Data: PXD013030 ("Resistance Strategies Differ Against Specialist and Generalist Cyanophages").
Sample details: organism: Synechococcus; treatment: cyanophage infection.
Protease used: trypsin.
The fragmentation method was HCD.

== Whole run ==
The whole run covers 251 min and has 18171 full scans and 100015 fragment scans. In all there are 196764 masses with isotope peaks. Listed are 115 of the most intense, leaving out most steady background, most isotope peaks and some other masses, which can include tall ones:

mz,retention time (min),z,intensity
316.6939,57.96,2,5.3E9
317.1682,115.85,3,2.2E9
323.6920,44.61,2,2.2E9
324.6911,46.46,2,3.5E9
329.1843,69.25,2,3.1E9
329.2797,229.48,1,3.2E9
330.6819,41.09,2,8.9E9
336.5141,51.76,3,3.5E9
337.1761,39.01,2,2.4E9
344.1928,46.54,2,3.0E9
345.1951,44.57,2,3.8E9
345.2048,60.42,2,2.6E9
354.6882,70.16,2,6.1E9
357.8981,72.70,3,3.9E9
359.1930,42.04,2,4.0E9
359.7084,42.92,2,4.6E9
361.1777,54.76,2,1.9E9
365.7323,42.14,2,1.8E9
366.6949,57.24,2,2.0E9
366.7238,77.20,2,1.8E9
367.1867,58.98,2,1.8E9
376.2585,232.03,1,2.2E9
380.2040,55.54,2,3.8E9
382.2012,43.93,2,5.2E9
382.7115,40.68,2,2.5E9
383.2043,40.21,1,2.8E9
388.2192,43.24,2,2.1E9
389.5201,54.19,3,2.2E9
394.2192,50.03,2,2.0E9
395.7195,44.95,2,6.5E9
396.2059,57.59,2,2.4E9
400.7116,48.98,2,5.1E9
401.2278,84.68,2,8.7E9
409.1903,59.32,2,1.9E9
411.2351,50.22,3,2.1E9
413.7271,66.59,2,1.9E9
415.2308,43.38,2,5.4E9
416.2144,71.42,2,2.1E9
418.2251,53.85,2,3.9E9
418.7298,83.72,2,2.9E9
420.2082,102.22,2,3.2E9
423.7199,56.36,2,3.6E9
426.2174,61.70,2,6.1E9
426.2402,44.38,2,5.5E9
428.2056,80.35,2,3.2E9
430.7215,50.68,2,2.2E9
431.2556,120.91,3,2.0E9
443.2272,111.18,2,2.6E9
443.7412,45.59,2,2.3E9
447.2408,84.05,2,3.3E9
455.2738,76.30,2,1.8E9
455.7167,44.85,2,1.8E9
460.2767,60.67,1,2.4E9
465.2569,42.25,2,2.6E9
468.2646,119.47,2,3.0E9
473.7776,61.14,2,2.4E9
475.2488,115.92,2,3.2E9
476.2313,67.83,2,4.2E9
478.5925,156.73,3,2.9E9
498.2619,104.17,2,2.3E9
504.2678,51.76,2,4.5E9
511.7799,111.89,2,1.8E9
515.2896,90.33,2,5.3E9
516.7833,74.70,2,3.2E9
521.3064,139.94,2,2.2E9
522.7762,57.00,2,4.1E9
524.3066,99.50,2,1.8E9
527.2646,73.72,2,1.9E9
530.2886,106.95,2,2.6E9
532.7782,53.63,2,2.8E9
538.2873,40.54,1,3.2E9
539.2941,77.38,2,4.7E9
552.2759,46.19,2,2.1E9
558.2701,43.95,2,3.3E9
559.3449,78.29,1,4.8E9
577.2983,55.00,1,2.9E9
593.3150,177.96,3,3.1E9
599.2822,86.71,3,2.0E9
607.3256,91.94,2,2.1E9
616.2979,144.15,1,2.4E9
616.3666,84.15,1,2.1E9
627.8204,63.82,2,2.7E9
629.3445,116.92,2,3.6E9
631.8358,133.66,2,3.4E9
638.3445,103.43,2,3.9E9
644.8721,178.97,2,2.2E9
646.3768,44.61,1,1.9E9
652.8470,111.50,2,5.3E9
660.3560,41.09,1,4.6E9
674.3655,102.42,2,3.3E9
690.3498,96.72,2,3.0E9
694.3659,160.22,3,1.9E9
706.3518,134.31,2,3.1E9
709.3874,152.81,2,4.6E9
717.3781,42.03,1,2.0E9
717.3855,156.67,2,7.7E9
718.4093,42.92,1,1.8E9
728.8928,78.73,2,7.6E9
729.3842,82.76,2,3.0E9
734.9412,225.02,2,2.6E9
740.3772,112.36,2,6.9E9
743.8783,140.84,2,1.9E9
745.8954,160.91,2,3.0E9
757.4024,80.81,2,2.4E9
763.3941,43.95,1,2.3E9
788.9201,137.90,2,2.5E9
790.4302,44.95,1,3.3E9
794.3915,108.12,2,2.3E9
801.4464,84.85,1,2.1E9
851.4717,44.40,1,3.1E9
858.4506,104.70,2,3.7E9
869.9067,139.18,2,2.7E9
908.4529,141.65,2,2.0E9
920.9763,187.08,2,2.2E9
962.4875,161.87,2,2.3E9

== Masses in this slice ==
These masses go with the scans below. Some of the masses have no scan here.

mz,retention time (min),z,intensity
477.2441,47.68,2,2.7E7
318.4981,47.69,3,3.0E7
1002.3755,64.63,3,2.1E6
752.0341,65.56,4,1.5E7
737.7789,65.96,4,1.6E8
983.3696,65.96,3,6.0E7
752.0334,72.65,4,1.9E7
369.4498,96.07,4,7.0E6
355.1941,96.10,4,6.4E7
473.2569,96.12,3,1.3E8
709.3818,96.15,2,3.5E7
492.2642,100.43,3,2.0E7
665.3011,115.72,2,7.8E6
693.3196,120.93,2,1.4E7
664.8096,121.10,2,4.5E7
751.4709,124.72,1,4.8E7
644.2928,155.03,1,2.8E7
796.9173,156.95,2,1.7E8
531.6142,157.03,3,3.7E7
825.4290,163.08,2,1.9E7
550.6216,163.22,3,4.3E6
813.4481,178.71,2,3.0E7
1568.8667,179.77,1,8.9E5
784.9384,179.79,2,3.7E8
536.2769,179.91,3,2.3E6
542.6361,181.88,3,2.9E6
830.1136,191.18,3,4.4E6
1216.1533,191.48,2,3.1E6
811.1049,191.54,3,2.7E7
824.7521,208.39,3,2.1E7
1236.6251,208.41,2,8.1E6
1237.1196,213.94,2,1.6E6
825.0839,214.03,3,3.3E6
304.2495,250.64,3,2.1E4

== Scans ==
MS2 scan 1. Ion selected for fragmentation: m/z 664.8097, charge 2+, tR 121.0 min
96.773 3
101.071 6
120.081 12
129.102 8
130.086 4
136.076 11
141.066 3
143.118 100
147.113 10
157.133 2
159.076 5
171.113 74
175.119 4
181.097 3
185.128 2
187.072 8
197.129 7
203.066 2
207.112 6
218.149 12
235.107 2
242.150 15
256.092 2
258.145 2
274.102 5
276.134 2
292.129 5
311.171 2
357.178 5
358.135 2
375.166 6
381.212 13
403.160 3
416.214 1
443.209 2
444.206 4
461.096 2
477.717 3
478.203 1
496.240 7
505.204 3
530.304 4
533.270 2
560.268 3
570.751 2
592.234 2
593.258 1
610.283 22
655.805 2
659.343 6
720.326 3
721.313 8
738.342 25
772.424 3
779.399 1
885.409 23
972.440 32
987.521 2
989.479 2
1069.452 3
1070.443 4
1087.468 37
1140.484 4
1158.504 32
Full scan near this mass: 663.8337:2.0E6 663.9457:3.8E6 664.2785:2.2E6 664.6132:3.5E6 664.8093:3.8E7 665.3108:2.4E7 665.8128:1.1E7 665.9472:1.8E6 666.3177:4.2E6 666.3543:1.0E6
Peptide candidates:
1) GLADSFQNDYAK, probability 99%
Peak identities: 147.113 -> y1 +K, 218.149 -> y2 +A, 381.212 -> y3 +Y, 496.240 -> y4 +D, 610.283 -> y5 +N, 738.342 -> y6 +Q, 885.409 -> y7 +F, 443.209 -> y7++, 972.440 -> y8 +S, 1087.468 -> y9 +D, 1158.504 -> y10 +A, 171.113 -> b2 +GL, 242.150 -> b3 +A, 357.178 -> b4 +D, 444.206 -> b5 +S, 129.102 -> y1-H2O, 130.086 -> y1-NH3, 593.258 -> y5-NH3, 720.326 -> y6-H2O, 721.313 -> y6-NH3, 477.717 -> y8-H2O++, 1069.452 -> y9-H2O, 1070.443 -> y9-NH3, 1140.484 -> y10-H2O, 570.751 -> y10-H2O++, 143.118 -> a2, 416.214 -> a5, 655.805 -> parent-H2O++, 157.133 -> internal-LA-CO, 159.076 -> internal-AD-CO, 185.128 -> internal-LA, 187.072 -> internal-AD, 203.066 -> internal-DS, 207.112 -> internal-SF-CO, 235.107 -> internal-SF, 256.092 -> internal-ADS-H2O, 274.102 -> internal-ADS, 276.134 -> internal-FQ, 358.135 -> internal-QND, 505.204 -> internal-FQND, 101.071 -> immonium Q, 120.081 -> immonium F, 136.076 -> immonium Y

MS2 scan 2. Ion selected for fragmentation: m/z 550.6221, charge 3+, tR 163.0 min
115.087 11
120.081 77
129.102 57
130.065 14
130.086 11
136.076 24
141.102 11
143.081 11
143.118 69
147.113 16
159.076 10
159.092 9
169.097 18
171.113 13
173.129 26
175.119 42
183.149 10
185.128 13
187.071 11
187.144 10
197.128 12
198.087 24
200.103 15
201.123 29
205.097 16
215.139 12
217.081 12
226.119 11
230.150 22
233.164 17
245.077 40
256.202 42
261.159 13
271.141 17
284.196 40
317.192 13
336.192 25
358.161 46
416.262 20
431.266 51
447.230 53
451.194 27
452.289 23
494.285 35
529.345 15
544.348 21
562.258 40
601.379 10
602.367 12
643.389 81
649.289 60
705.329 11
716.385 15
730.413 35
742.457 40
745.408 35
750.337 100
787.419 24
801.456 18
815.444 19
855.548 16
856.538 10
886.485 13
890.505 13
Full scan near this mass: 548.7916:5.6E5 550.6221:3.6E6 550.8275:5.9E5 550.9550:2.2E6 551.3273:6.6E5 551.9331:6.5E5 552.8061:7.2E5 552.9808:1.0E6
Peptide candidates:
1) [+57.0215]-IIFLGEAVTSDSANR, probability 90%
Peak identities: 175.119 -> y1 +R, 447.230 -> y4 +SAN, 562.258 -> y5 +D, 649.289 -> y6 +S, 750.337 -> y7 +T, 171.113 -> b1 +[+57.0215]-I, 284.196 -> b2 +I, 431.266 -> b3 +F, 544.348 -> b4 +L, 730.413 -> b6 +GE, 801.456 -> b7 +A, 143.118 -> a1, 256.202 -> a2, 159.076 -> internal-SA, 173.129 -> internal-VT-CO, 187.071 -> internal-GE, 201.123 -> internal-VT, 233.164 -> internal-IF-CO, 261.159 -> internal-IF, 120.081 -> immonium F

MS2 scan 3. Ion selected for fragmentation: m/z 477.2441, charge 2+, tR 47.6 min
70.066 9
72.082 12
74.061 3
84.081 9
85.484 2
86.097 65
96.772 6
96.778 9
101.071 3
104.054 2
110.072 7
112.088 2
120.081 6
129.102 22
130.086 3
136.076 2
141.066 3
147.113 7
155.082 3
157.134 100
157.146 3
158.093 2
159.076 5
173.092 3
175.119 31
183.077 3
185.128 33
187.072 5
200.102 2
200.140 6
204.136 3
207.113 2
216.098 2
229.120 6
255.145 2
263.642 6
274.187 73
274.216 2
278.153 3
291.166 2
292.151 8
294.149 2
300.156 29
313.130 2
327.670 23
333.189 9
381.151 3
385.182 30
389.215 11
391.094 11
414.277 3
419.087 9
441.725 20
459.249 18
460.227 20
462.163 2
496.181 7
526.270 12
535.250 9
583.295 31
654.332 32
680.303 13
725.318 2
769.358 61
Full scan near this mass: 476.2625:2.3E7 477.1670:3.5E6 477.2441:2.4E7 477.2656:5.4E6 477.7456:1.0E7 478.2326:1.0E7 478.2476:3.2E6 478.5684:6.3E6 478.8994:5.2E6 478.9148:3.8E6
Peptide candidates:
1) ALDAGHDVR, probability 99%
Peak identities: 175.119 -> y1 +R, 274.187 -> y2 +V, 389.215 -> y3 +D, 526.270 -> y4 +H, 263.642 -> y4++, 583.295 -> y5 +G, 292.151 -> y5++, 654.332 -> y6 +A, 327.670 -> y6++, 769.358 -> y7 +D, 385.182 -> y7++, 441.725 -> y8++ +L, 185.128 -> b2 +AL, 300.156 -> b3 +D, 680.303 -> b7, 158.093 -> y1-NH3, 157.134 -> a2, 159.076 -> internal-DA-CO, 187.072 -> internal-DA, 229.120 -> internal-LD, 381.151 -> internal-DAGH, 72.082 -> immonium V, 86.097 -> immonium L/I, 110.072 -> immonium H, 112.088 -> immonium R-NH3

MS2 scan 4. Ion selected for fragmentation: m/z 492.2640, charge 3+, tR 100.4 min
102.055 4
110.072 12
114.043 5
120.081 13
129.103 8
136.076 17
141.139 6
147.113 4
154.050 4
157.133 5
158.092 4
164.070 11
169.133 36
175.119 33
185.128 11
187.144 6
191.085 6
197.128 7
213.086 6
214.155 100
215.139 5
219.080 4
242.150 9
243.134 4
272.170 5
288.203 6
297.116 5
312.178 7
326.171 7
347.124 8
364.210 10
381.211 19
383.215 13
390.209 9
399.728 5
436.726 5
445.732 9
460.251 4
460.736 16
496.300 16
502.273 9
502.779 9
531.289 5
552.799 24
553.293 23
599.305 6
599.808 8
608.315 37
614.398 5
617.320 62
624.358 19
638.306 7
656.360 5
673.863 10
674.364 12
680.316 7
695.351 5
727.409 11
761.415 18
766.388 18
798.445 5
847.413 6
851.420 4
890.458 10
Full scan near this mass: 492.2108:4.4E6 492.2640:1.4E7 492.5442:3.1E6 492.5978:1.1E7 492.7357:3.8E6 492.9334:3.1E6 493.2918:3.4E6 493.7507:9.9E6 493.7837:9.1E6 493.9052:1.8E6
Peptide candidates:
1) [+57.0215]-AIETLEHQLAHR, probability 85%
Peak identities: 175.119 -> y1 +R, 312.178 -> y2 +H, 383.215 -> y3 +A, 496.300 -> y4 +L, 624.358 -> y5 +Q, 761.415 -> y6 +H, 381.211 -> y6++, 890.458 -> y7 +E, 445.732 -> y7++, 502.273 -> y8++ +L, 552.799 -> y9++ +T, 617.320 -> y10++ +E, 673.863 -> y11++ +I, 242.150 -> b2 +[+57.0215]-AI, 851.420 -> b7, 158.092 -> y1-NH3, 436.726 -> y7-H2O++, 608.315 -> y10-H2O++, 214.155 -> a2, 157.133 -> internal-LA-CO, 185.128 -> internal-LA, 187.144 -> internal-TL-CO, 197.128 -> internal-TL-H2O, 215.139 -> internal-TL, 243.134 -> internal-IE, 102.055 -> immonium E, 110.072 -> immonium H, 502.779 -> y8++ isotope, 674.364 -> y11++ isotope

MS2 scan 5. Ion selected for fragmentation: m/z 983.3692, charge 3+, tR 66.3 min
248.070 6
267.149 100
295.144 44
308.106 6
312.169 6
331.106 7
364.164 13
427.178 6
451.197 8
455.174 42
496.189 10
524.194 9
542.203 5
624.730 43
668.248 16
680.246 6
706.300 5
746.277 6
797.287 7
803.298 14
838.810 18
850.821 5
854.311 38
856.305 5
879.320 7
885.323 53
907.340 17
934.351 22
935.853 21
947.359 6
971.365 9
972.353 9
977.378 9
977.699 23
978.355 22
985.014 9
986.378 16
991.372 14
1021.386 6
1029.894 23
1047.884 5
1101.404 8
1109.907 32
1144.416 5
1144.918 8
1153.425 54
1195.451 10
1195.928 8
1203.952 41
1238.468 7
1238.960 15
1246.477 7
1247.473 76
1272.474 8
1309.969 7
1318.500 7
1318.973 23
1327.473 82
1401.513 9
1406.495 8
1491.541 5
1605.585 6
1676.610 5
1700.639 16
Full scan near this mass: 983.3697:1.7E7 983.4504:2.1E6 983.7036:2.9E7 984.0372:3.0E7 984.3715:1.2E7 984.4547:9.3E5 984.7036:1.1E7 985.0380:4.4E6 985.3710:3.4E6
Peptide candidates:
1) FFC[+57.0215]STSC[+57.0215]STGHANNEPC[+57.0215]HGEGSC[+57.0215]GC[+57.0215]K, probability 99%
Peak identities: 364.164 -> y3 +GC[+57.0215]K, 524.194 -> y4 +C[+57.0215], 668.248 -> y6 +GS, 797.287 -> y7 +E, 854.311 -> y8 +G, 991.372 -> y9 +H, 496.189 -> y9++, 624.730 -> y11++ +PC[+57.0215], 1491.541 -> y13 +NE, 746.277 -> y13++, 1605.585 -> y14 +N, 803.298 -> y14++, 1676.610 -> y15 +A, 838.810 -> y15++, 907.340 -> y16++ +H, 935.853 -> y17++ +G, 986.378 -> y18++ +T, 1029.894 -> y19++ +S, 1109.907 -> y20++ +C[+57.0215], 1153.425 -> y21++ +S, 1203.952 -> y22++ +T, 1247.473 -> y23++ +S, 1327.473 -> y24++ +C[+57.0215], 885.323 -> y24+++, 295.144 -> b2 +FF, 455.174 -> b3 +C[+57.0215], 542.203 -> b4 +S, 1272.474 -> b11, 1700.639 -> b15, 850.821 -> b15++, 680.246 -> y12-H2O++, 1021.386 -> y19-NH3++, 1101.404 -> y20-NH3++, 1144.416 -> y21-H2O++, 1144.918 -> y21-NH3++, 1238.468 -> y23-H2O++, 1238.960 -> y23-NH3++, 1318.973 -> y24-NH3++, 267.149 -> a2, 427.178 -> a3, 977.699 -> parent-NH3+++, 248.070 -> internal-C[+57.0215]S, 308.106 -> internal-FC[+57.0215]

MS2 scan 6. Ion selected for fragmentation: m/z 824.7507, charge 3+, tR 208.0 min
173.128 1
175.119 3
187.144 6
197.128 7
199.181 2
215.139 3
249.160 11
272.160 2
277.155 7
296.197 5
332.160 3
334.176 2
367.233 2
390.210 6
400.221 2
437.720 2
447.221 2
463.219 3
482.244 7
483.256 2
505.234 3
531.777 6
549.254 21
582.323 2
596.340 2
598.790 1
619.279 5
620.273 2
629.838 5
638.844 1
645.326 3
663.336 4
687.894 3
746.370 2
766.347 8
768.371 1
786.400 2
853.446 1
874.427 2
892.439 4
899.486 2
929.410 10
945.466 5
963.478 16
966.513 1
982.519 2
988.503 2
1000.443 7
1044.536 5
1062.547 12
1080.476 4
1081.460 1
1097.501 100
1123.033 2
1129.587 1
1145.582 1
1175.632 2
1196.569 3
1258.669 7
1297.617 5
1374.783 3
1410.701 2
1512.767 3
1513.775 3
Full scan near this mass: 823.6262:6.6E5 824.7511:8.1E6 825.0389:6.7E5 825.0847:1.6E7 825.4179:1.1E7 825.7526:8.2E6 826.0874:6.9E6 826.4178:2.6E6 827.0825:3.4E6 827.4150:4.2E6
Peptide candidates:
1) YLGETVTQAVITVPAYFNDSQR, probability 99%
Peak identities: 175.119 -> y1 +R, 390.210 -> y3 +SQ, 505.234 -> y4 +D, 619.279 -> y5 +N, 766.347 -> y6 +F, 929.410 -> y7 +Y, 1000.443 -> y8 +A, 1097.501 -> y9 +P, 549.254 -> y9++, 1196.569 -> y10 +V, 598.790 -> y10++, 1297.617 -> y11 +T, 1410.701 -> y12 +I, 277.155 -> b2 +YL, 334.176 -> b3 +G, 463.219 -> b4 +E, 663.336 -> b6 +TV, 892.439 -> b8 +TQ, 963.478 -> b9 +A, 1062.547 -> b10 +V, 1175.632 -> b11 +I, 1080.476 -> y9-NH3, 645.326 -> b6-H2O, 746.370 -> b7-H2O, 874.427 -> b8-H2O, 945.466 -> b9-H2O, 1044.536 -> b10-H2O, 1258.669 -> b12-H2O, 249.160 -> a2, 187.144 -> internal-IT-CO, 197.128 -> internal-VP, 215.139 -> internal-IT, 332.160 -> internal-PAY, 400.221 -> internal-VTQA

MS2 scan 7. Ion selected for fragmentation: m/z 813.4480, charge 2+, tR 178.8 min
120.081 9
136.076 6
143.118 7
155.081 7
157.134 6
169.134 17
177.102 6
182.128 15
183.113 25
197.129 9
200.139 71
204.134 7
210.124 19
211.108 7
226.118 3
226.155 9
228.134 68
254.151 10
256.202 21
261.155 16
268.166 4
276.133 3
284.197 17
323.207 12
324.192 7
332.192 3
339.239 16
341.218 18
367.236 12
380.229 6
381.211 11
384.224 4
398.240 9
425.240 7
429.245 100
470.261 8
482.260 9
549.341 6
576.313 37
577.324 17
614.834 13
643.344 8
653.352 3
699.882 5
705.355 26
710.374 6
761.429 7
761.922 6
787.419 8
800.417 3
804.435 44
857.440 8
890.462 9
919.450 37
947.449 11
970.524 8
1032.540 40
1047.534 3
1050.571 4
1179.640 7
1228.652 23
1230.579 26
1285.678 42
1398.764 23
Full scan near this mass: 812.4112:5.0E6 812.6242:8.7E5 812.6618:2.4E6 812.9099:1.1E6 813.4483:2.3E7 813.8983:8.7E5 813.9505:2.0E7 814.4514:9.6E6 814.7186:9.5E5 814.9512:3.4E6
Peptide candidates: unassigned

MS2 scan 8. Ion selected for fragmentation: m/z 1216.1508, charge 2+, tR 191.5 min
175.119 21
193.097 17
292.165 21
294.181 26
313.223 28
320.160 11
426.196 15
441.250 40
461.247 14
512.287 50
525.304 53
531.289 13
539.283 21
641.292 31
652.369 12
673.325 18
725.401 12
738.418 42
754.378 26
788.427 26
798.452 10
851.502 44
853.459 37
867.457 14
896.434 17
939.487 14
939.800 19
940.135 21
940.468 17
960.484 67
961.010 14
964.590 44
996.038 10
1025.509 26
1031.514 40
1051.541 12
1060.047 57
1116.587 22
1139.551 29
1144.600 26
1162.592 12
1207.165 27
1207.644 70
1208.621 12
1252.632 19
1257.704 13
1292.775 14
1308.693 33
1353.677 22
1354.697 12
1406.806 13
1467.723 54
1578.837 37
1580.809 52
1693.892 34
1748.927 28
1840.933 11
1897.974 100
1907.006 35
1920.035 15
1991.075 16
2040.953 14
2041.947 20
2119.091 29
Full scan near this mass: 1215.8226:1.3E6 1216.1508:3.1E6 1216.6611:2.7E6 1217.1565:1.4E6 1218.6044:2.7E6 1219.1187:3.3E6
Peptide candidates:
1) KALPDGGVIINTLNGDQNVAFFK, probability 99%
Peak identities: 294.181 -> y2 +FK, 441.250 -> y3 +F, 512.287 -> y4 +A, 725.401 -> y6 +NV, 853.459 -> y7 +Q, 1025.509 -> y9 +GD, 1139.551 -> y10 +N, 1252.632 -> y11 +L, 1353.677 -> y12 +T, 1467.723 -> y13 +N, 1580.809 -> y14 +I, 1693.892 -> y15 +I, 1907.006 -> y18 +GGV, 2119.091 -> y20 +PD, 1060.047 -> y20++, 1116.587 -> y21++ +L, 313.223 -> b3 +KAL, 525.304 -> b5 +PD, 738.418 -> b8 +GGV, 851.502 -> b9 +I, 964.590 -> b10 +I, 1292.775 -> b13 +NTL, 1406.806 -> b14 +N, 1578.837 -> b16 +GD, 1920.035 -> b19 +QNV, 1991.075 -> b20 +A, 996.038 -> b20++, 1051.541 -> y20-NH3++, 1207.165 -> parent-H2O++, 1207.644 -> parent-NH3++, 426.196 -> internal-PDGGV, 539.283 -> internal-PDGGVI

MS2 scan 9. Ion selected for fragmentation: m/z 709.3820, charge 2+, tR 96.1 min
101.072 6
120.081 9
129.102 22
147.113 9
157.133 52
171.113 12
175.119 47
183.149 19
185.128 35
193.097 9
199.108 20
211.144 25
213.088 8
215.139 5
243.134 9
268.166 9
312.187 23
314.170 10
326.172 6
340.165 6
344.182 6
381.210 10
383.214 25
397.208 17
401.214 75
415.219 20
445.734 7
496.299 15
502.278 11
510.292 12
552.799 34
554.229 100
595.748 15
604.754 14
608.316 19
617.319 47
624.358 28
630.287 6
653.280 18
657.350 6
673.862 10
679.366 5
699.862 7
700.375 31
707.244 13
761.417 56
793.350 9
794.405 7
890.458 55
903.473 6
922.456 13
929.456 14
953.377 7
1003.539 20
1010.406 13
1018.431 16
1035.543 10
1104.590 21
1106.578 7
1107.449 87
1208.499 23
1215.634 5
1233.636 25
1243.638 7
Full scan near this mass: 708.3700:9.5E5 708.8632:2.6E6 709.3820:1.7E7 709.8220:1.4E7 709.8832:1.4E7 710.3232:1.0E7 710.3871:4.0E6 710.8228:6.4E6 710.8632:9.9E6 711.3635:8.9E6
Compared with scan 4, the neutral mass is about 57.02 Da lighter. Shared peaks include that scan's y6, y6++, y7, y7++, y8++, y9++, y10++ and y11++. Shifted by that mass: that scan's b2 to 185.128, b7 to 794.405.
Peptide candidates:
1) AIETLEHQLAHR, probability 99%
Peak identities: 175.119 -> y1 +R, 383.214 -> y3 +AH, 496.299 -> y4 +L, 624.358 -> y5 +Q, 761.417 -> y6 +H, 381.210 -> y6++, 890.458 -> y7 +E, 445.734 -> y7++, 1003.539 -> y8 +L, 502.278 -> y8++, 1104.590 -> y9 +T, 552.799 -> y9++, 1233.636 -> y10 +E, 617.319 -> y10++, 673.862 -> y11++ +I, 185.128 -> b2 +AI, 314.170 -> b3 +E, 415.219 -> b4 +T, 657.350 -> b6 +LE, 794.405 -> b7 +H, 922.456 -> b8 +Q, 1035.543 -> b9 +L, 1106.578 -> b10 +A, 1243.638 -> b11 +H, 1215.634 -> y10-H2O, 608.316 -> y10-H2O++, 397.208 -> b4-H2O, 510.292 -> b5-H2O, 157.133 -> a2, 700.375 -> parent-H2O++, 215.139 -> internal-TL, 243.134 -> internal-IE, 326.172 -> internal-IET-H2O, 344.182 -> internal-IET, 101.072 -> immonium Q
Probably co-isolated: LPTPGC[+57.0215]YNDPER, 2+, precursor 709.82. Ions: 211.144 -> b2, 401.214 -> y3, 630.287 -> y5, 793.350 -> y6, 953.377 -> y7, 1010.406 -> y8, 1018.431 -> b9, 1107.449 -> y9, 1208.499 -> y10

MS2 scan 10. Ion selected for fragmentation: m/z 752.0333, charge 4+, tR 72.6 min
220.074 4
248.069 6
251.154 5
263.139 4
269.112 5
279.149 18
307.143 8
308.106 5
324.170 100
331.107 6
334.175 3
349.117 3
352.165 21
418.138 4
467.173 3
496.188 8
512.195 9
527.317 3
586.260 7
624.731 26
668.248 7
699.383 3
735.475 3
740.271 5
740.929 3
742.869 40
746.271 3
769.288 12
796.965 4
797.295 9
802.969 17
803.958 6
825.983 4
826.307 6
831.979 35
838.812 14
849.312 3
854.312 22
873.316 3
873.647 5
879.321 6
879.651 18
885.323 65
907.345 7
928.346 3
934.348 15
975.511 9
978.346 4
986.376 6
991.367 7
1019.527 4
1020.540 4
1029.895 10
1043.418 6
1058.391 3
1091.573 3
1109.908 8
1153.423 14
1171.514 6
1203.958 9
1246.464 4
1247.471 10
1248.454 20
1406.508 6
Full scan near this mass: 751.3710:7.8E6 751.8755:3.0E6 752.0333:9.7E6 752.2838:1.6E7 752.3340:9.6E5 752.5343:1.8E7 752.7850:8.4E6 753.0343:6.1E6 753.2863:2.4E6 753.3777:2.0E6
Peptide candidates: unidentified

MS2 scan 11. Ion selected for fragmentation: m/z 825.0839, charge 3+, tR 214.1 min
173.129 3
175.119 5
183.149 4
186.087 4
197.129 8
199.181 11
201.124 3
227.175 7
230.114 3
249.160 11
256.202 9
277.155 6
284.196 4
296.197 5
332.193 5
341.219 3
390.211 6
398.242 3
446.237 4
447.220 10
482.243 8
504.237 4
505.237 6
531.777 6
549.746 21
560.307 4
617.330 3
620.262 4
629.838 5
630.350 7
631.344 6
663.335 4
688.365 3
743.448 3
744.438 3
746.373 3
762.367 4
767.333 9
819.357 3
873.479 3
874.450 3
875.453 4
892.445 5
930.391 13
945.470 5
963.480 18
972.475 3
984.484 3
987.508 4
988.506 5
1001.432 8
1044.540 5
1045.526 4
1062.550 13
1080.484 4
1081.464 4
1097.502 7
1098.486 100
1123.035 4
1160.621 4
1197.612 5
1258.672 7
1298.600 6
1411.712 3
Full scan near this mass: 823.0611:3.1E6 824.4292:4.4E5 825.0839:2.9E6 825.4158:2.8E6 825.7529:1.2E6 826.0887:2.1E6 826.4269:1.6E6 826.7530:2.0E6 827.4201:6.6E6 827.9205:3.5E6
Compared with scan 6, this peptide measures about 1.00 Da heavier. The peaks in common include that scan's b2, b6, b8, b9, b10, y1, y3 and y4. Shifted by that mass, divided by the ion's charge: scan 6's y6 to 767.333, y7 to 930.391, y8 to 1001.432, y9 to 1098.486, y9++ to 549.746.
Peptide candidates:
1) YLGETVTQAVITVPAYFN[+0.9840]DSQR, probability 99%
Peak identities: 175.119 -> y1 +R, 390.211 -> y3 +SQ, 505.237 -> y4 +D, 620.262 -> y5 +N[+0.9840], 767.333 -> y6 +F, 930.391 -> y7 +Y, 1001.432 -> y8 +A, 1098.486 -> y9 +P, 549.746 -> y9++, 1298.600 -> y11 +TV, 277.155 -> b2 +YL, 663.335 -> b6, 892.445 -> b8 +TQ, 963.480 -> b9 +A, 1062.550 -> b10 +V, 1080.484 -> y9-H2O, 1081.464 -> y9-NH3, 746.373 -> b7-H2O, 945.470 -> b9-H2O, 1044.540 -> b10-H2O, 1045.526 -> b10-NH3, 1258.672 -> b12-H2O, 249.160 -> a2, 173.129 -> internal-TV-CO, 197.129 -> internal-VP, 201.124 -> internal-TV, 230.114 -> internal-TQ, 284.196 -> internal-AVI

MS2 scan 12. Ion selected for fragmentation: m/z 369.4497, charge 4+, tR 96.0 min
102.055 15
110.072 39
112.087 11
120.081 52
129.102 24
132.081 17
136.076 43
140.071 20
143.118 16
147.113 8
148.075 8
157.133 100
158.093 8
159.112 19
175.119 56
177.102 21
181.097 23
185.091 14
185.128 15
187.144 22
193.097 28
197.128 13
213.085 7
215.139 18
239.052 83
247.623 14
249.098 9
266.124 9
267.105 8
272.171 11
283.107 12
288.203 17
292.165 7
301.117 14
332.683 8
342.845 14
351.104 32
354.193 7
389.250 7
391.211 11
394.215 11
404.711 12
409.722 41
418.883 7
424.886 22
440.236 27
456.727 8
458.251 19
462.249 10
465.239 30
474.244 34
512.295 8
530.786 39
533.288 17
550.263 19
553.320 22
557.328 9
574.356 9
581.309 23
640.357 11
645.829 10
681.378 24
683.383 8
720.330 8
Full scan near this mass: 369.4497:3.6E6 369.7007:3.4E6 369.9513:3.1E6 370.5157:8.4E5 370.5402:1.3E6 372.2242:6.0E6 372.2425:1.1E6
Compared with scan 9, this peptide measures about 57.02 Da heavier. The peaks in common include that scan's b2 and y1. Shifted by that mass, divided by the ion's charge: scan 9's y3 to 440.236, y4 to 553.320, y5 to 681.378, y6++ to 409.722, y7++ to 474.244.
Peptide candidates:
1) AIETLEHQLAH[+57.0215]R, probability 75%
Peak identities: 175.119 -> y1 +R, 440.236 -> y3 +AH[+57.0215], 553.320 -> y4 +L, 681.378 -> y5 +Q, 409.722 -> y6++ +H, 474.244 -> y7++ +E, 530.786 -> y8++ +L, 354.193 -> y8+++, 581.309 -> y9++ +T, 645.829 -> y10++ +E, 185.128 -> b2 +AI, 158.093 -> y1-NH3, 332.683 -> y5-NH3++, 465.239 -> y7-H2O++, 157.133 -> a2, 102.055 -> immonium E, 110.072 -> immonium H, 112.087 -> immonium R-NH3

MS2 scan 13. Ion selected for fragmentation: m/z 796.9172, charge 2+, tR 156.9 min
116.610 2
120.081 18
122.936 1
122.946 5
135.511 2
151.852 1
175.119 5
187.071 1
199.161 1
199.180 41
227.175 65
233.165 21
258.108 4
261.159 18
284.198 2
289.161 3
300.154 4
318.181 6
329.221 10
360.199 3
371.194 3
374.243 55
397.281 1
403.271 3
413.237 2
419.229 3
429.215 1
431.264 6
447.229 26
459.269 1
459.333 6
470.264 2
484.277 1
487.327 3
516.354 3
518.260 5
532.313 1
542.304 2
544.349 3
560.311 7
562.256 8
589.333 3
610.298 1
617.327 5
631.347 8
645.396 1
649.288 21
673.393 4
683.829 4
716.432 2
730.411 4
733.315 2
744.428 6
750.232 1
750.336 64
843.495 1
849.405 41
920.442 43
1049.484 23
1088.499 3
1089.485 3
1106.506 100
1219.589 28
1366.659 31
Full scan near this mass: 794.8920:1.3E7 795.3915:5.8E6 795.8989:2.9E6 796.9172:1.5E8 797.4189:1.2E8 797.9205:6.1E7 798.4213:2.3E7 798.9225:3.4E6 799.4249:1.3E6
Relative to scan 2, this peptide measures about 57.02 Da lighter. Shared peaks include that scan's y1, y4, y5, y6 and y7. Shifted by that mass: that scan's b2 to 227.175, b3 to 374.243, b4 to 487.327, b6 to 673.393, b7 to 744.428.
Peptide candidates:
1) IIFLGEAVTSDSANR, probability 99%
Peak identities: 175.119 -> y1 +R, 289.161 -> y2 +N, 360.199 -> y3 +A, 447.229 -> y4 +S, 562.256 -> y5 +D, 649.288 -> y6 +S, 750.336 -> y7 +T, 849.405 -> y8 +V, 920.442 -> y9 +A, 1049.484 -> y10 +E, 1106.506 -> y11 +G, 1219.589 -> y12 +L, 610.298 -> y12++, 1366.659 -> y13 +F, 683.829 -> y13++, 227.175 -> b2 +II, 374.243 -> b3 +F, 487.327 -> b4 +L, 544.349 -> b5 +G, 673.393 -> b6 +E, 744.428 -> b7 +A, 843.495 -> b8 +V, 429.215 -> y4-H2O, 733.315 -> y7-NH3, 1088.499 -> y11-H2O, 1089.485 -> y11-NH3, 199.180 -> a2, 459.333 -> a4, 516.354 -> a5, 645.396 -> a6, 716.432 -> a7, 187.071 -> internal-GE, 233.165 -> internal-IF-CO, 258.108 -> internal-GEA, 261.159 -> internal-IF, 300.154 -> internal-LGE, 318.181 -> internal-FLG, 371.194 -> internal-LGEA, 431.264 -> internal-IFLG, 120.081 -> immonium F

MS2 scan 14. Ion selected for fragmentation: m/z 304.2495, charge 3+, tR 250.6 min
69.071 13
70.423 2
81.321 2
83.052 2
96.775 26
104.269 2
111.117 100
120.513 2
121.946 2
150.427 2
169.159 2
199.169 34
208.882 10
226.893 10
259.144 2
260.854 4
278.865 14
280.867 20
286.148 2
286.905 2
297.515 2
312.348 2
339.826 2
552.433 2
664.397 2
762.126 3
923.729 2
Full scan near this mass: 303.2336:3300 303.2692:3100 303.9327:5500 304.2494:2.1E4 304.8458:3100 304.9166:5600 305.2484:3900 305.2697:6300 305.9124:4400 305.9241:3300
Peptide candidates: none found

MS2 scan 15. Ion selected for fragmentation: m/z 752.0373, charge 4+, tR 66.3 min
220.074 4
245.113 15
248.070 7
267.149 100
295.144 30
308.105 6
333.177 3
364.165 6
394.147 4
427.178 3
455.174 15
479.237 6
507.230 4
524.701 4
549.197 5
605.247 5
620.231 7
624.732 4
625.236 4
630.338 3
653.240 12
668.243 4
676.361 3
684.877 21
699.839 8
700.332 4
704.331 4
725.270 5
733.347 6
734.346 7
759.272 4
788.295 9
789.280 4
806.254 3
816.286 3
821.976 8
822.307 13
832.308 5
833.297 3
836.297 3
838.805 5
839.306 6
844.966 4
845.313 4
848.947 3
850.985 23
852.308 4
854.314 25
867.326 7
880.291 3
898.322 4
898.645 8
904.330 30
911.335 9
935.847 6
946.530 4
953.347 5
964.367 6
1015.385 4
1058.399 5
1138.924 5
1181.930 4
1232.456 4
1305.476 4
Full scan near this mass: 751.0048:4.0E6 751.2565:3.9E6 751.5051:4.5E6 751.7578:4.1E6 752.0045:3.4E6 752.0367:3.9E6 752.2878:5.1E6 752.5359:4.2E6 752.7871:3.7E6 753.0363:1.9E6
Peptide candidates:
1) FFC[+57.0215]STSC[+57.0215]STGHANNEPC[+57.0215]HGEGSC[+57.0215]GC[+57.0215]K[+57.0215], probability 25%
2) FFC[+57.0215]STSC[+57.0215]STGHANNEPC[+57.0215]HGE[+57.0215]GSC[+57.0215]GC[+57.0215]K, probability 25%
3) FFC[+57.0215]STSC[+57.0215]STGHANNEPC[+57.0215]H[+57.0215]GEGSC[+57.0215]GC[+57.0215]K, probability 15%
The doubt is over which residue is modified.
Peak identities for the leading candidate: 364.165 -> y2 +C[+57.0215]K[+57.0215], 668.243 -> y5 +SC[+57.0215]G, 725.270 -> y6 +G, 854.314 -> y7 +E, 911.335 -> y8 +G, 524.701 -> y9++ +H, 1305.476 -> y11 +PC[+57.0215], 653.240 -> y11++, 867.326 -> y15++, 935.847 -> y16++ +H, 964.367 -> y17++ +G, 1058.399 -> y19++ +ST, 1181.930 -> y21++ +SC[+57.0215], 788.295 -> y21+++, 1232.456 -> y22++ +T, 821.976 -> y22+++, 850.985 -> y23+++ +S, 904.330 -> y24+++ +C[+57.0215], 953.347 -> y25+++ +F, 295.144 -> b2 +FF, 455.174 -> b3 +C[+57.0215], 836.297 -> y7-H2O, 267.149 -> a2, 427.178 -> a3, 220.074 -> internal-C[+57.0215]S-CO, 248.070 -> internal-C[+57.0215]S, 308.105 -> internal-FC[+57.0215], 822.307 -> y22+++ isotope

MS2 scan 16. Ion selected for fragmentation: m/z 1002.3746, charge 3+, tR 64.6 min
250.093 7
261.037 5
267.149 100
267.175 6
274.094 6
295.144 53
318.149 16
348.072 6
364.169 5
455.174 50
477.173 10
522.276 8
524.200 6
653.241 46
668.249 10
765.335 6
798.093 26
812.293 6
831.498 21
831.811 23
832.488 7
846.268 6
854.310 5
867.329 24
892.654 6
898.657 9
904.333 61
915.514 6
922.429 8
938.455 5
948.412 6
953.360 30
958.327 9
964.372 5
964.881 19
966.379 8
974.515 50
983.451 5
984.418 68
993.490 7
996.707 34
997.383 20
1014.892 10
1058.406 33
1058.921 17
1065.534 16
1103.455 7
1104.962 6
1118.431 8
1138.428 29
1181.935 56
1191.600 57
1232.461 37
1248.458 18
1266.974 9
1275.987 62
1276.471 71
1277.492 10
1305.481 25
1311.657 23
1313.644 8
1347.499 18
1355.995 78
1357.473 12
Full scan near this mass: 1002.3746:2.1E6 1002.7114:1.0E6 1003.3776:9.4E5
Compared with scan 5, the neutral mass is about 57.02 Da heavier. The peaks in common include scan 5's b2, b3, y3, y4, y6 and y8. Shifted by that mass, divided by the ion's charge: scan 5's y11++ to 653.241, y14++ to 831.811, y15++ to 867.329, y17++ to 964.372, y18++ to 1014.892.
Peptide candidates:
1) FFC[+57.0215]STSC[+57.0215]STGHANNEPC[+57.0215]H[+57.0215]GEGSC[+57.0215]GC[+57.0215]K, probability 65%
2) FFC[+57.0215]STSC[+57.0215]STGHANNEPC[+57.0215]HGE[+57.0215]GSC[+57.0215]GC[+57.0215]K, probability 10%
The doubt is over which residue is modified.
Peak identities for the leading candidate: 364.169 -> y3 +GC[+57.0215]K, 524.200 -> y4 +C[+57.0215], 668.249 -> y6 +GS, 854.310 -> y8 +GE, 1305.481 -> y11 +PC[+57.0215]H[+57.0215], 653.241 -> y11++, 831.811 -> y14++ +NNE, 867.329 -> y15++ +A, 964.372 -> y17++ +GH, 1014.892 -> y18++ +T, 1058.406 -> y19++ +S, 1138.428 -> y20++ +C[+57.0215], 1181.935 -> y21++ +S, 1232.461 -> y22++ +T, 1275.987 -> y23++ +S, 1355.995 -> y24++ +C[+57.0215], 904.333 -> y24+++, 953.360 -> y25+++ +F, 295.144 -> b2 +FF, 455.174 -> b3 +C[+57.0215], 1266.974 -> y23-H2O++, 1347.499 -> y24-NH3++, 267.149 -> a2, 996.707 -> parent-NH3+++

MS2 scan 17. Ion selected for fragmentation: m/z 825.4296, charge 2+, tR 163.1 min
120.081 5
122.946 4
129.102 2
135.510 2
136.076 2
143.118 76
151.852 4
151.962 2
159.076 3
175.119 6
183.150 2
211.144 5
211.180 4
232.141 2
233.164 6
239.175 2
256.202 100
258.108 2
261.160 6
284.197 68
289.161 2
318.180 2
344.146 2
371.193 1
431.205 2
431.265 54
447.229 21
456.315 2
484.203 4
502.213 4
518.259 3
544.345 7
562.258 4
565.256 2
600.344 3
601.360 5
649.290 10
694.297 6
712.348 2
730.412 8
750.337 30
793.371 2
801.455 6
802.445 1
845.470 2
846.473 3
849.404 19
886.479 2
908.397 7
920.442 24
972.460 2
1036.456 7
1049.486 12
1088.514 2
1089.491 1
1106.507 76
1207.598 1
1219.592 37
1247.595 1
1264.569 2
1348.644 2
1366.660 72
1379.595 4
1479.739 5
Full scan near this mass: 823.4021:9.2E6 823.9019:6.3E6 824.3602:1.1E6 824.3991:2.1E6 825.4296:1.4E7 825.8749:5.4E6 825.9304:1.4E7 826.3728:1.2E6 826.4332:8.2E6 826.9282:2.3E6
Same neutral mass as scan 2, in a different charge state and at about the same time. The peaks in common include scan 2's b4, b6, b7, y1, y4, y5, y6 and y7.
Peptide candidates:
1) [+57.0215]-IIFLGEAVTSDSANR, probability 85%
Peak identities: 175.119 -> y1 +R, 289.161 -> y2 +N, 447.229 -> y4 +SA, 562.258 -> y5 +D, 649.290 -> y6 +S, 750.337 -> y7 +T, 849.404 -> y8 +V, 920.442 -> y9 +A, 1049.486 -> y10 +E, 1106.507 -> y11 +G, 1219.592 -> y12 +L, 1366.660 -> y13 +F, 1479.739 -> y14 +I, 284.197 -> b2 +[+57.0215]-II, 431.265 -> b3 +F, 544.345 -> b4 +L, 730.412 -> b6 +GE, 801.455 -> b7 +A, 1348.644 -> y13-H2O, 143.118 -> a1, 256.202 -> a2, 159.076 -> internal-SA, 233.164 -> internal-IF-CO, 258.108 -> internal-GEA, 261.160 -> internal-IF, 318.180 -> internal-FLG, 371.193 -> internal-LGEA, 120.081 -> immonium F

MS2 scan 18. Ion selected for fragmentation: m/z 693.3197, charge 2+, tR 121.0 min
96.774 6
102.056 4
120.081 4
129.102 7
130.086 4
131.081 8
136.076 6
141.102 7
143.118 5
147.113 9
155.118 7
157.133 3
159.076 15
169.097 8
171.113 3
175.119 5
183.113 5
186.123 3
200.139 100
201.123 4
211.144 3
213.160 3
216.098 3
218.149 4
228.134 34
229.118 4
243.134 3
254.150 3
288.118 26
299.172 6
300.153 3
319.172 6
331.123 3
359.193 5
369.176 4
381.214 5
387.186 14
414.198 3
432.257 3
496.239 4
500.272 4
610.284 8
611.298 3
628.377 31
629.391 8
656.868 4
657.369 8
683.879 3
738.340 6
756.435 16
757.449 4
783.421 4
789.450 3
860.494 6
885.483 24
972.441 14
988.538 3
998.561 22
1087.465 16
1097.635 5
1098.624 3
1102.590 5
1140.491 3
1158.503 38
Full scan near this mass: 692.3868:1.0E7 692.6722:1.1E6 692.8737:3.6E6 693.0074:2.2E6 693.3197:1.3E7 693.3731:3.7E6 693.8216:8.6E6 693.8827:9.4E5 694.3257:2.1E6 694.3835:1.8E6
Relative to scan 1, the neutral mass is about 57.02 Da heavier. The peaks in common include that scan's y2, y3, y4, y5, y6, y8, y9 and y10. Shifted by that mass: that scan's b2 to 228.134, b3 to 299.172, b4 to 414.198.
Peptide candidates:
1) [+57.0215]-GLADSFQNDYAK, probability 65%
Peak identities: 147.113 -> y1 +K, 218.149 -> y2 +A, 381.214 -> y3 +Y, 496.239 -> y4 +D, 610.284 -> y5 +N, 738.340 -> y6 +Q, 972.441 -> y8 +SF, 1087.465 -> y9 +D, 1158.503 -> y10 +A, 228.134 -> b2 +[+57.0215]-GL, 299.172 -> b3 +A, 414.198 -> b4 +D, 129.102 -> y1-H2O, 130.086 -> y1-NH3, 201.123 -> y2-NH3, 1140.491 -> y10-H2O, 200.139 -> a2, 300.153 -> internal-LAD, 387.186 -> internal-LADS, 120.081 -> immonium F, 136.076 -> immonium Y

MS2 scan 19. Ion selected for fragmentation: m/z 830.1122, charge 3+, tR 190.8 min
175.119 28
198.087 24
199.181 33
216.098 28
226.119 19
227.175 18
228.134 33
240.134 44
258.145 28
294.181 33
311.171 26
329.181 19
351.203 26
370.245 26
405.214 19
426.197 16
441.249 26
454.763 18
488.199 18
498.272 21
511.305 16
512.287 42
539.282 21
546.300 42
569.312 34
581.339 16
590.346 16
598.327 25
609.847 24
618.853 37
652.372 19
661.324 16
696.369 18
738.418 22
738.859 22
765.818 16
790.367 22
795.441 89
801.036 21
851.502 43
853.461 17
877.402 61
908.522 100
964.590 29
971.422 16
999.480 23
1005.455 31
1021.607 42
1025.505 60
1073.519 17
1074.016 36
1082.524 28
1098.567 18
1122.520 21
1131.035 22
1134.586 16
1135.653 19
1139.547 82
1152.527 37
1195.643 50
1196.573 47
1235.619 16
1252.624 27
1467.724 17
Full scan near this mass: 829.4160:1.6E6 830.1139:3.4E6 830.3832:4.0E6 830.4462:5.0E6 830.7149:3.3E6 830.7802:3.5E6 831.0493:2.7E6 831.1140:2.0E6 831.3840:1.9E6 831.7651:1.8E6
Peptide candidates:
1) K[+57.0215]ALPDGGVIINTLNGDQNVAFFK, probability 40%
2) [+57.0215]-KALPDGGVIINTLNGDQNVAFFK, probability 25%
The doubt is over which residue is modified.
Peak identities for the leading candidate: 294.181 -> y2 +FK, 441.249 -> y3 +F, 512.287 -> y4 +A, 853.461 -> y7 +QNV, 1025.505 -> y9 +GD, 1139.547 -> y10 +N, 1252.624 -> y11 +L, 1467.724 -> y13 +NT, 370.245 -> b3 +K[+57.0215]AL, 696.369 -> b7, 795.441 -> b8 +V, 908.522 -> b9 +I, 454.763 -> b9++, 1021.607 -> b10 +I, 511.305 -> b10++, 1135.653 -> b11 +N, 618.853 -> b12++ +T, 1122.520 -> y10-NH3, 1235.619 -> y11-NH3, 240.134 -> b2-NH3, 311.171 -> b6-H2O++, 609.847 -> b12-H2O++, 198.087 -> internal-NT-H2O, 199.181 -> internal-II-CO, 216.098 -> internal-NT, 227.175 -> internal-II, 228.134 -> internal-IN, 329.181 -> internal-INT, 426.197 -> internal-PDGGV, 539.282 -> internal-PDGGVI

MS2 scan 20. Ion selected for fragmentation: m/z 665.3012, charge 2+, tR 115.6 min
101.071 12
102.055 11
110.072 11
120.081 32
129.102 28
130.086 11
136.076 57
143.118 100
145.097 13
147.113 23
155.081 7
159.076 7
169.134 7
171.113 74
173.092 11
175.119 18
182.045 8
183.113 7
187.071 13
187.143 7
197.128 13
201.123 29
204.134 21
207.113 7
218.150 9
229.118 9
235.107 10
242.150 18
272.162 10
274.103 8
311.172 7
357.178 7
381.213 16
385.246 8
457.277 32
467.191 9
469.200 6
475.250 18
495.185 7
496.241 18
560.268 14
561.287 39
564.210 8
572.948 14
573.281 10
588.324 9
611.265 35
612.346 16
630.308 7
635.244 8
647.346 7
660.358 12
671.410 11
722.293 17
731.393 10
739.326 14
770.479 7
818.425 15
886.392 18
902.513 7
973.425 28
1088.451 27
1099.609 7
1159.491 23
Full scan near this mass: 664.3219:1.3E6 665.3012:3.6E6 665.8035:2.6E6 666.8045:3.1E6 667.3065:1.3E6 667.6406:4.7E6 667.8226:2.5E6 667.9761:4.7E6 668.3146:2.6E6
Compared with scan 1, the neutral mass is about 0.98 Da heavier. The peaks in common include that scan's b2, b3, b4, y1, y2, y3 and y4. Shifted by that mass: scan 1's y5 to 611.265, y6 to 739.326, y7 to 886.392, y8 to 973.425, y9 to 1088.451.
Peptide candidates:
1) GLADSFQN[+0.9840]DYAK, probability 99%
Peak identities: 147.113 -> y1 +K, 218.150 -> y2 +A, 381.213 -> y3 +Y, 496.241 -> y4 +D, 611.265 -> y5 +N[+0.9840], 739.326 -> y6 +Q, 886.392 -> y7 +F, 973.425 -> y8 +S, 1088.451 -> y9 +D, 1159.491 -> y10 +A, 171.113 -> b2 +GL, 242.150 -> b3 +A, 357.178 -> b4 +D, 129.102 -> y1-H2O, 130.086 -> y1-NH3, 201.123 -> y2-NH3, 722.293 -> y6-NH3, 143.118 -> a2, 159.076 -> internal-AD-CO, 187.071 -> internal-AD, 207.113 -> internal-SF-CO, 235.107 -> internal-SF, 274.103 -> internal-ADS, 101.071 -> immonium Q, 120.081 -> immonium F, 136.076 -> immonium Y

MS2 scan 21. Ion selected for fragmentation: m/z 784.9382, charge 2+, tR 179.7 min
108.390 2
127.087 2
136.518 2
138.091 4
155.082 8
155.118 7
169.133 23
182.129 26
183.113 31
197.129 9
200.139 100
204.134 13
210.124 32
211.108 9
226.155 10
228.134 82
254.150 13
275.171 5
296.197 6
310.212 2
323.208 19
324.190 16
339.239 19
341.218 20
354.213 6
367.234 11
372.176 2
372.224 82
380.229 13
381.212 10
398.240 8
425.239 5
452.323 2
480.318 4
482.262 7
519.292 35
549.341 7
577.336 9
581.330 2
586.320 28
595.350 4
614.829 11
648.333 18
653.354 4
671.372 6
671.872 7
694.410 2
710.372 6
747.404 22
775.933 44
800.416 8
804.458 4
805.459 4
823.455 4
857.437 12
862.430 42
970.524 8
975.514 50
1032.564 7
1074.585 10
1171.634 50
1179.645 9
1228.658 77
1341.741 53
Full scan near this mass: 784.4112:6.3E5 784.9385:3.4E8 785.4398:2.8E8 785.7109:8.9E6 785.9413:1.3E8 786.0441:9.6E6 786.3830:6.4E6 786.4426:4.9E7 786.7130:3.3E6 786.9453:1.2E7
Peptide candidates:
1) QVIGPVLDVEFPAGK, probability 99%
Peak identities: 204.134 -> y2 +GK, 275.171 -> y3 +A, 372.224 -> y4 +P, 519.292 -> y5 +F, 648.333 -> y6 +E, 747.404 -> y7 +V, 862.430 -> y8 +D, 975.514 -> y9 +L, 1074.585 -> y10 +V, 1171.634 -> y11 +P, 586.320 -> y11++, 1228.658 -> y12 +G, 614.829 -> y12++, 1341.741 -> y13 +I, 671.372 -> y13++, 228.134 -> b2 +QV, 341.218 -> b3 +I, 398.240 -> b4 +G, 354.213 -> y4-H2O, 210.124 -> b2-H2O, 211.108 -> b2-NH3, 323.208 -> b3-H2O, 324.190 -> b3-NH3, 380.229 -> b4-H2O, 381.212 -> b4-NH3, 577.336 -> b6-NH3, 804.458 -> b8-H2O, 1032.564 -> b10-H2O, 1179.645 -> b11-H2O, 200.139 -> a2, 775.933 -> parent-H2O++, 127.087 -> internal-GP-CO, 155.082 -> internal-GP, 169.133 -> internal-PV-CO, 197.129 -> internal-PV, 254.150 -> internal-GPV, 310.212 -> internal-PVL, 367.234 -> internal-VIGP, 425.239 -> internal-PVLD, 653.354 -> internal-PVLDVE, 671.872 -> y13++ isotope

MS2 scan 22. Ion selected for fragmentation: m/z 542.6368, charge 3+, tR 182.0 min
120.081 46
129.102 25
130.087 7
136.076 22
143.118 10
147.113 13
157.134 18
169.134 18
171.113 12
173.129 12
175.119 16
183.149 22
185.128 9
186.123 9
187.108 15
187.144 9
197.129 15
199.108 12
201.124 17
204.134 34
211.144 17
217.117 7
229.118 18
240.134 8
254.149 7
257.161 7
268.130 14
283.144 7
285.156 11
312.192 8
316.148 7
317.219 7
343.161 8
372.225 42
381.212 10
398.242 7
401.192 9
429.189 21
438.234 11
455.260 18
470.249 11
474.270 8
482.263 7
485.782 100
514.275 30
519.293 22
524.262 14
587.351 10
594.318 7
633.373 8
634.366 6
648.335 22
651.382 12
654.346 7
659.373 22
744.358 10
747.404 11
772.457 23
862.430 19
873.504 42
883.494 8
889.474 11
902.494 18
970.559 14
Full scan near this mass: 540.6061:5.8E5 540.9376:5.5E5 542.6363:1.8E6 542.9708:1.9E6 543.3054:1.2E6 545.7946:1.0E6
Against scan 21, this peptide measures about 57.03 Da heavier. Recurring here: scan 21's y2, y4, y5, y6, y7 and y8. Shifted by that mass: scan 21's b2 to 285.156, b3 to 398.242, b4 to 455.260.
Peptide candidates:
1) [+57.0215]-QVIGPVLDVEFPAGK, probability 60%
Peak identities: 147.113 -> y1 +K, 204.134 -> y2 +G, 372.225 -> y4 +PA, 519.293 -> y5 +F, 648.335 -> y6 +E, 747.404 -> y7 +V, 862.430 -> y8 +D, 285.156 -> b2 +[+57.0215]-QV, 398.242 -> b3 +I, 455.260 -> b4 +G, 651.382 -> b6 +PV, 129.102 -> y1-H2O, 130.087 -> y1-NH3, 186.123 -> y2-H2O, 187.108 -> y2-NH3, 268.130 -> b2-NH3, 381.212 -> b3-NH3, 438.234 -> b4-NH3, 633.373 -> b6-H2O, 257.161 -> a2, 254.149 -> internal-GPV, 120.081 -> immonium F

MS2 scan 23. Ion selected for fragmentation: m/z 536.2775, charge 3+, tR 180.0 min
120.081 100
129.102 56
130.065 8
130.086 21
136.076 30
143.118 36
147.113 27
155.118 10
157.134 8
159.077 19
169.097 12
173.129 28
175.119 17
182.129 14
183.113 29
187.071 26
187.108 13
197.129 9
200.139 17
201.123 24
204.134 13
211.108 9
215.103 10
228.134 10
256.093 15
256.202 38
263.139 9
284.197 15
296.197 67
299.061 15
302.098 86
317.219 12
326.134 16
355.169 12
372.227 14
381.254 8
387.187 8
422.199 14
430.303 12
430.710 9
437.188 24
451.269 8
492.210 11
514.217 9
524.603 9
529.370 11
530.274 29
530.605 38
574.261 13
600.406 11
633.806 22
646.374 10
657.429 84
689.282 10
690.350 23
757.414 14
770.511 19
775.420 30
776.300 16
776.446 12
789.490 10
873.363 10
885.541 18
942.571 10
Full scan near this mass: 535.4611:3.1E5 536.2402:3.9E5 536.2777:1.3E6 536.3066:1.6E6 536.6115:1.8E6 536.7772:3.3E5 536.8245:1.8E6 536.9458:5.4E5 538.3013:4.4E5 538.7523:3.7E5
Peptide candidates:
1) QVIGPVLDVEFPAGK with a calcium ion in place of two protons (+37.947 Da) (unlocalised), probability 40%
Peak identities: 147.113 -> y1 +K, 204.134 -> y2 +G, 372.227 -> y4 +PA, 633.806 -> y12++, 690.350 -> y13++ +I, 228.134 -> b2 +QV, 129.102 -> y1-H2O, 130.086 -> y1-NH3, 187.108 -> y2-NH3, 211.108 -> b2-NH3, 200.139 -> a2, 530.274 -> parent-H2O+++, 530.605 -> parent-NH3+++, 120.081 -> immonium F

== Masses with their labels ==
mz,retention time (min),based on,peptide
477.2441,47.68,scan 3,ALDAGHDVR
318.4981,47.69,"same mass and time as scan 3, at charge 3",ALDAGHDVR
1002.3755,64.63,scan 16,FFC[+57.0215]STSC[+57.0215]STGHANNEPC[+57.0215]H[+57.0215]GEGSC[+57.0215]GC[+57.0215]K (uncertain)
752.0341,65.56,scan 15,FFC[+57.0215]STSC[+57.0215]STGHANNEPC[+57.0215]HGEGSC[+57.0215]GC[+57.0215]K[+57.0215] (only a guess)
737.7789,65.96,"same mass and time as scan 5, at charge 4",FFC[+57.0215]STSC[+57.0215]STGHANNEPC[+57.0215]HGEGSC[+57.0215]GC[+57.0215]K
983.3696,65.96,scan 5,FFC[+57.0215]STSC[+57.0215]STGHANNEPC[+57.0215]HGEGSC[+57.0215]GC[+57.0215]K
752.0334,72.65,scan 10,unknown
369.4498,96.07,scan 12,AIETLEHQLAH[+57.0215]R (uncertain)
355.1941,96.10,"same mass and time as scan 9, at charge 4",AIETLEHQLAHR
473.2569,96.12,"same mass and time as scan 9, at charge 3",AIETLEHQLAHR
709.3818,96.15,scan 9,AIETLEHQLAHR
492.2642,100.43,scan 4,[+57.0215]-AIETLEHQLAHR
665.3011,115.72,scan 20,GLADSFQN[+0.9840]DYAK
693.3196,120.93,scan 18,[+57.0215]-GLADSFQNDYAK (uncertain)
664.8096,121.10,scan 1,GLADSFQNDYAK
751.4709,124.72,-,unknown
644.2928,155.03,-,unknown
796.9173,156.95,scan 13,IIFLGEAVTSDSANR
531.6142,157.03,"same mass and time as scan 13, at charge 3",IIFLGEAVTSDSANR
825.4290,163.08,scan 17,[+57.0215]-IIFLGEAVTSDSANR
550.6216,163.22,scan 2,[+57.0215]-IIFLGEAVTSDSANR
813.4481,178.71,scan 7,unknown
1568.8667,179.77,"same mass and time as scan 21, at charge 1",QVIGPVLDVEFPAGK
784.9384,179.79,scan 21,QVIGPVLDVEFPAGK
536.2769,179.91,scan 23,"QVIGPVLDVEFPAGK, carrying a calcium ion in place of two protons (+37.947 Da) at an undetermined site (only a guess)"
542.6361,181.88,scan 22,[+57.0215]-QVIGPVLDVEFPAGK (uncertain)
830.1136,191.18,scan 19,K[+57.0215]ALPDGGVIINTLNGDQNVAFFK (only a guess)
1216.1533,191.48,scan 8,KALPDGGVIINTLNGDQNVAFFK
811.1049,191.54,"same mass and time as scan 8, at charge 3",KALPDGGVIINTLNGDQNVAFFK
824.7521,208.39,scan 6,YLGETVTQAVITVPAYFNDSQR
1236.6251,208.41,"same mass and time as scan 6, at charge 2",YLGETVTQAVITVPAYFNDSQR
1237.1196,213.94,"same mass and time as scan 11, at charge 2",YLGETVTQAVITVPAYFN[+0.9840]DSQR
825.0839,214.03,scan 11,YLGETVTQAVITVPAYFN[+0.9840]DSQR
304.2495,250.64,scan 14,unknown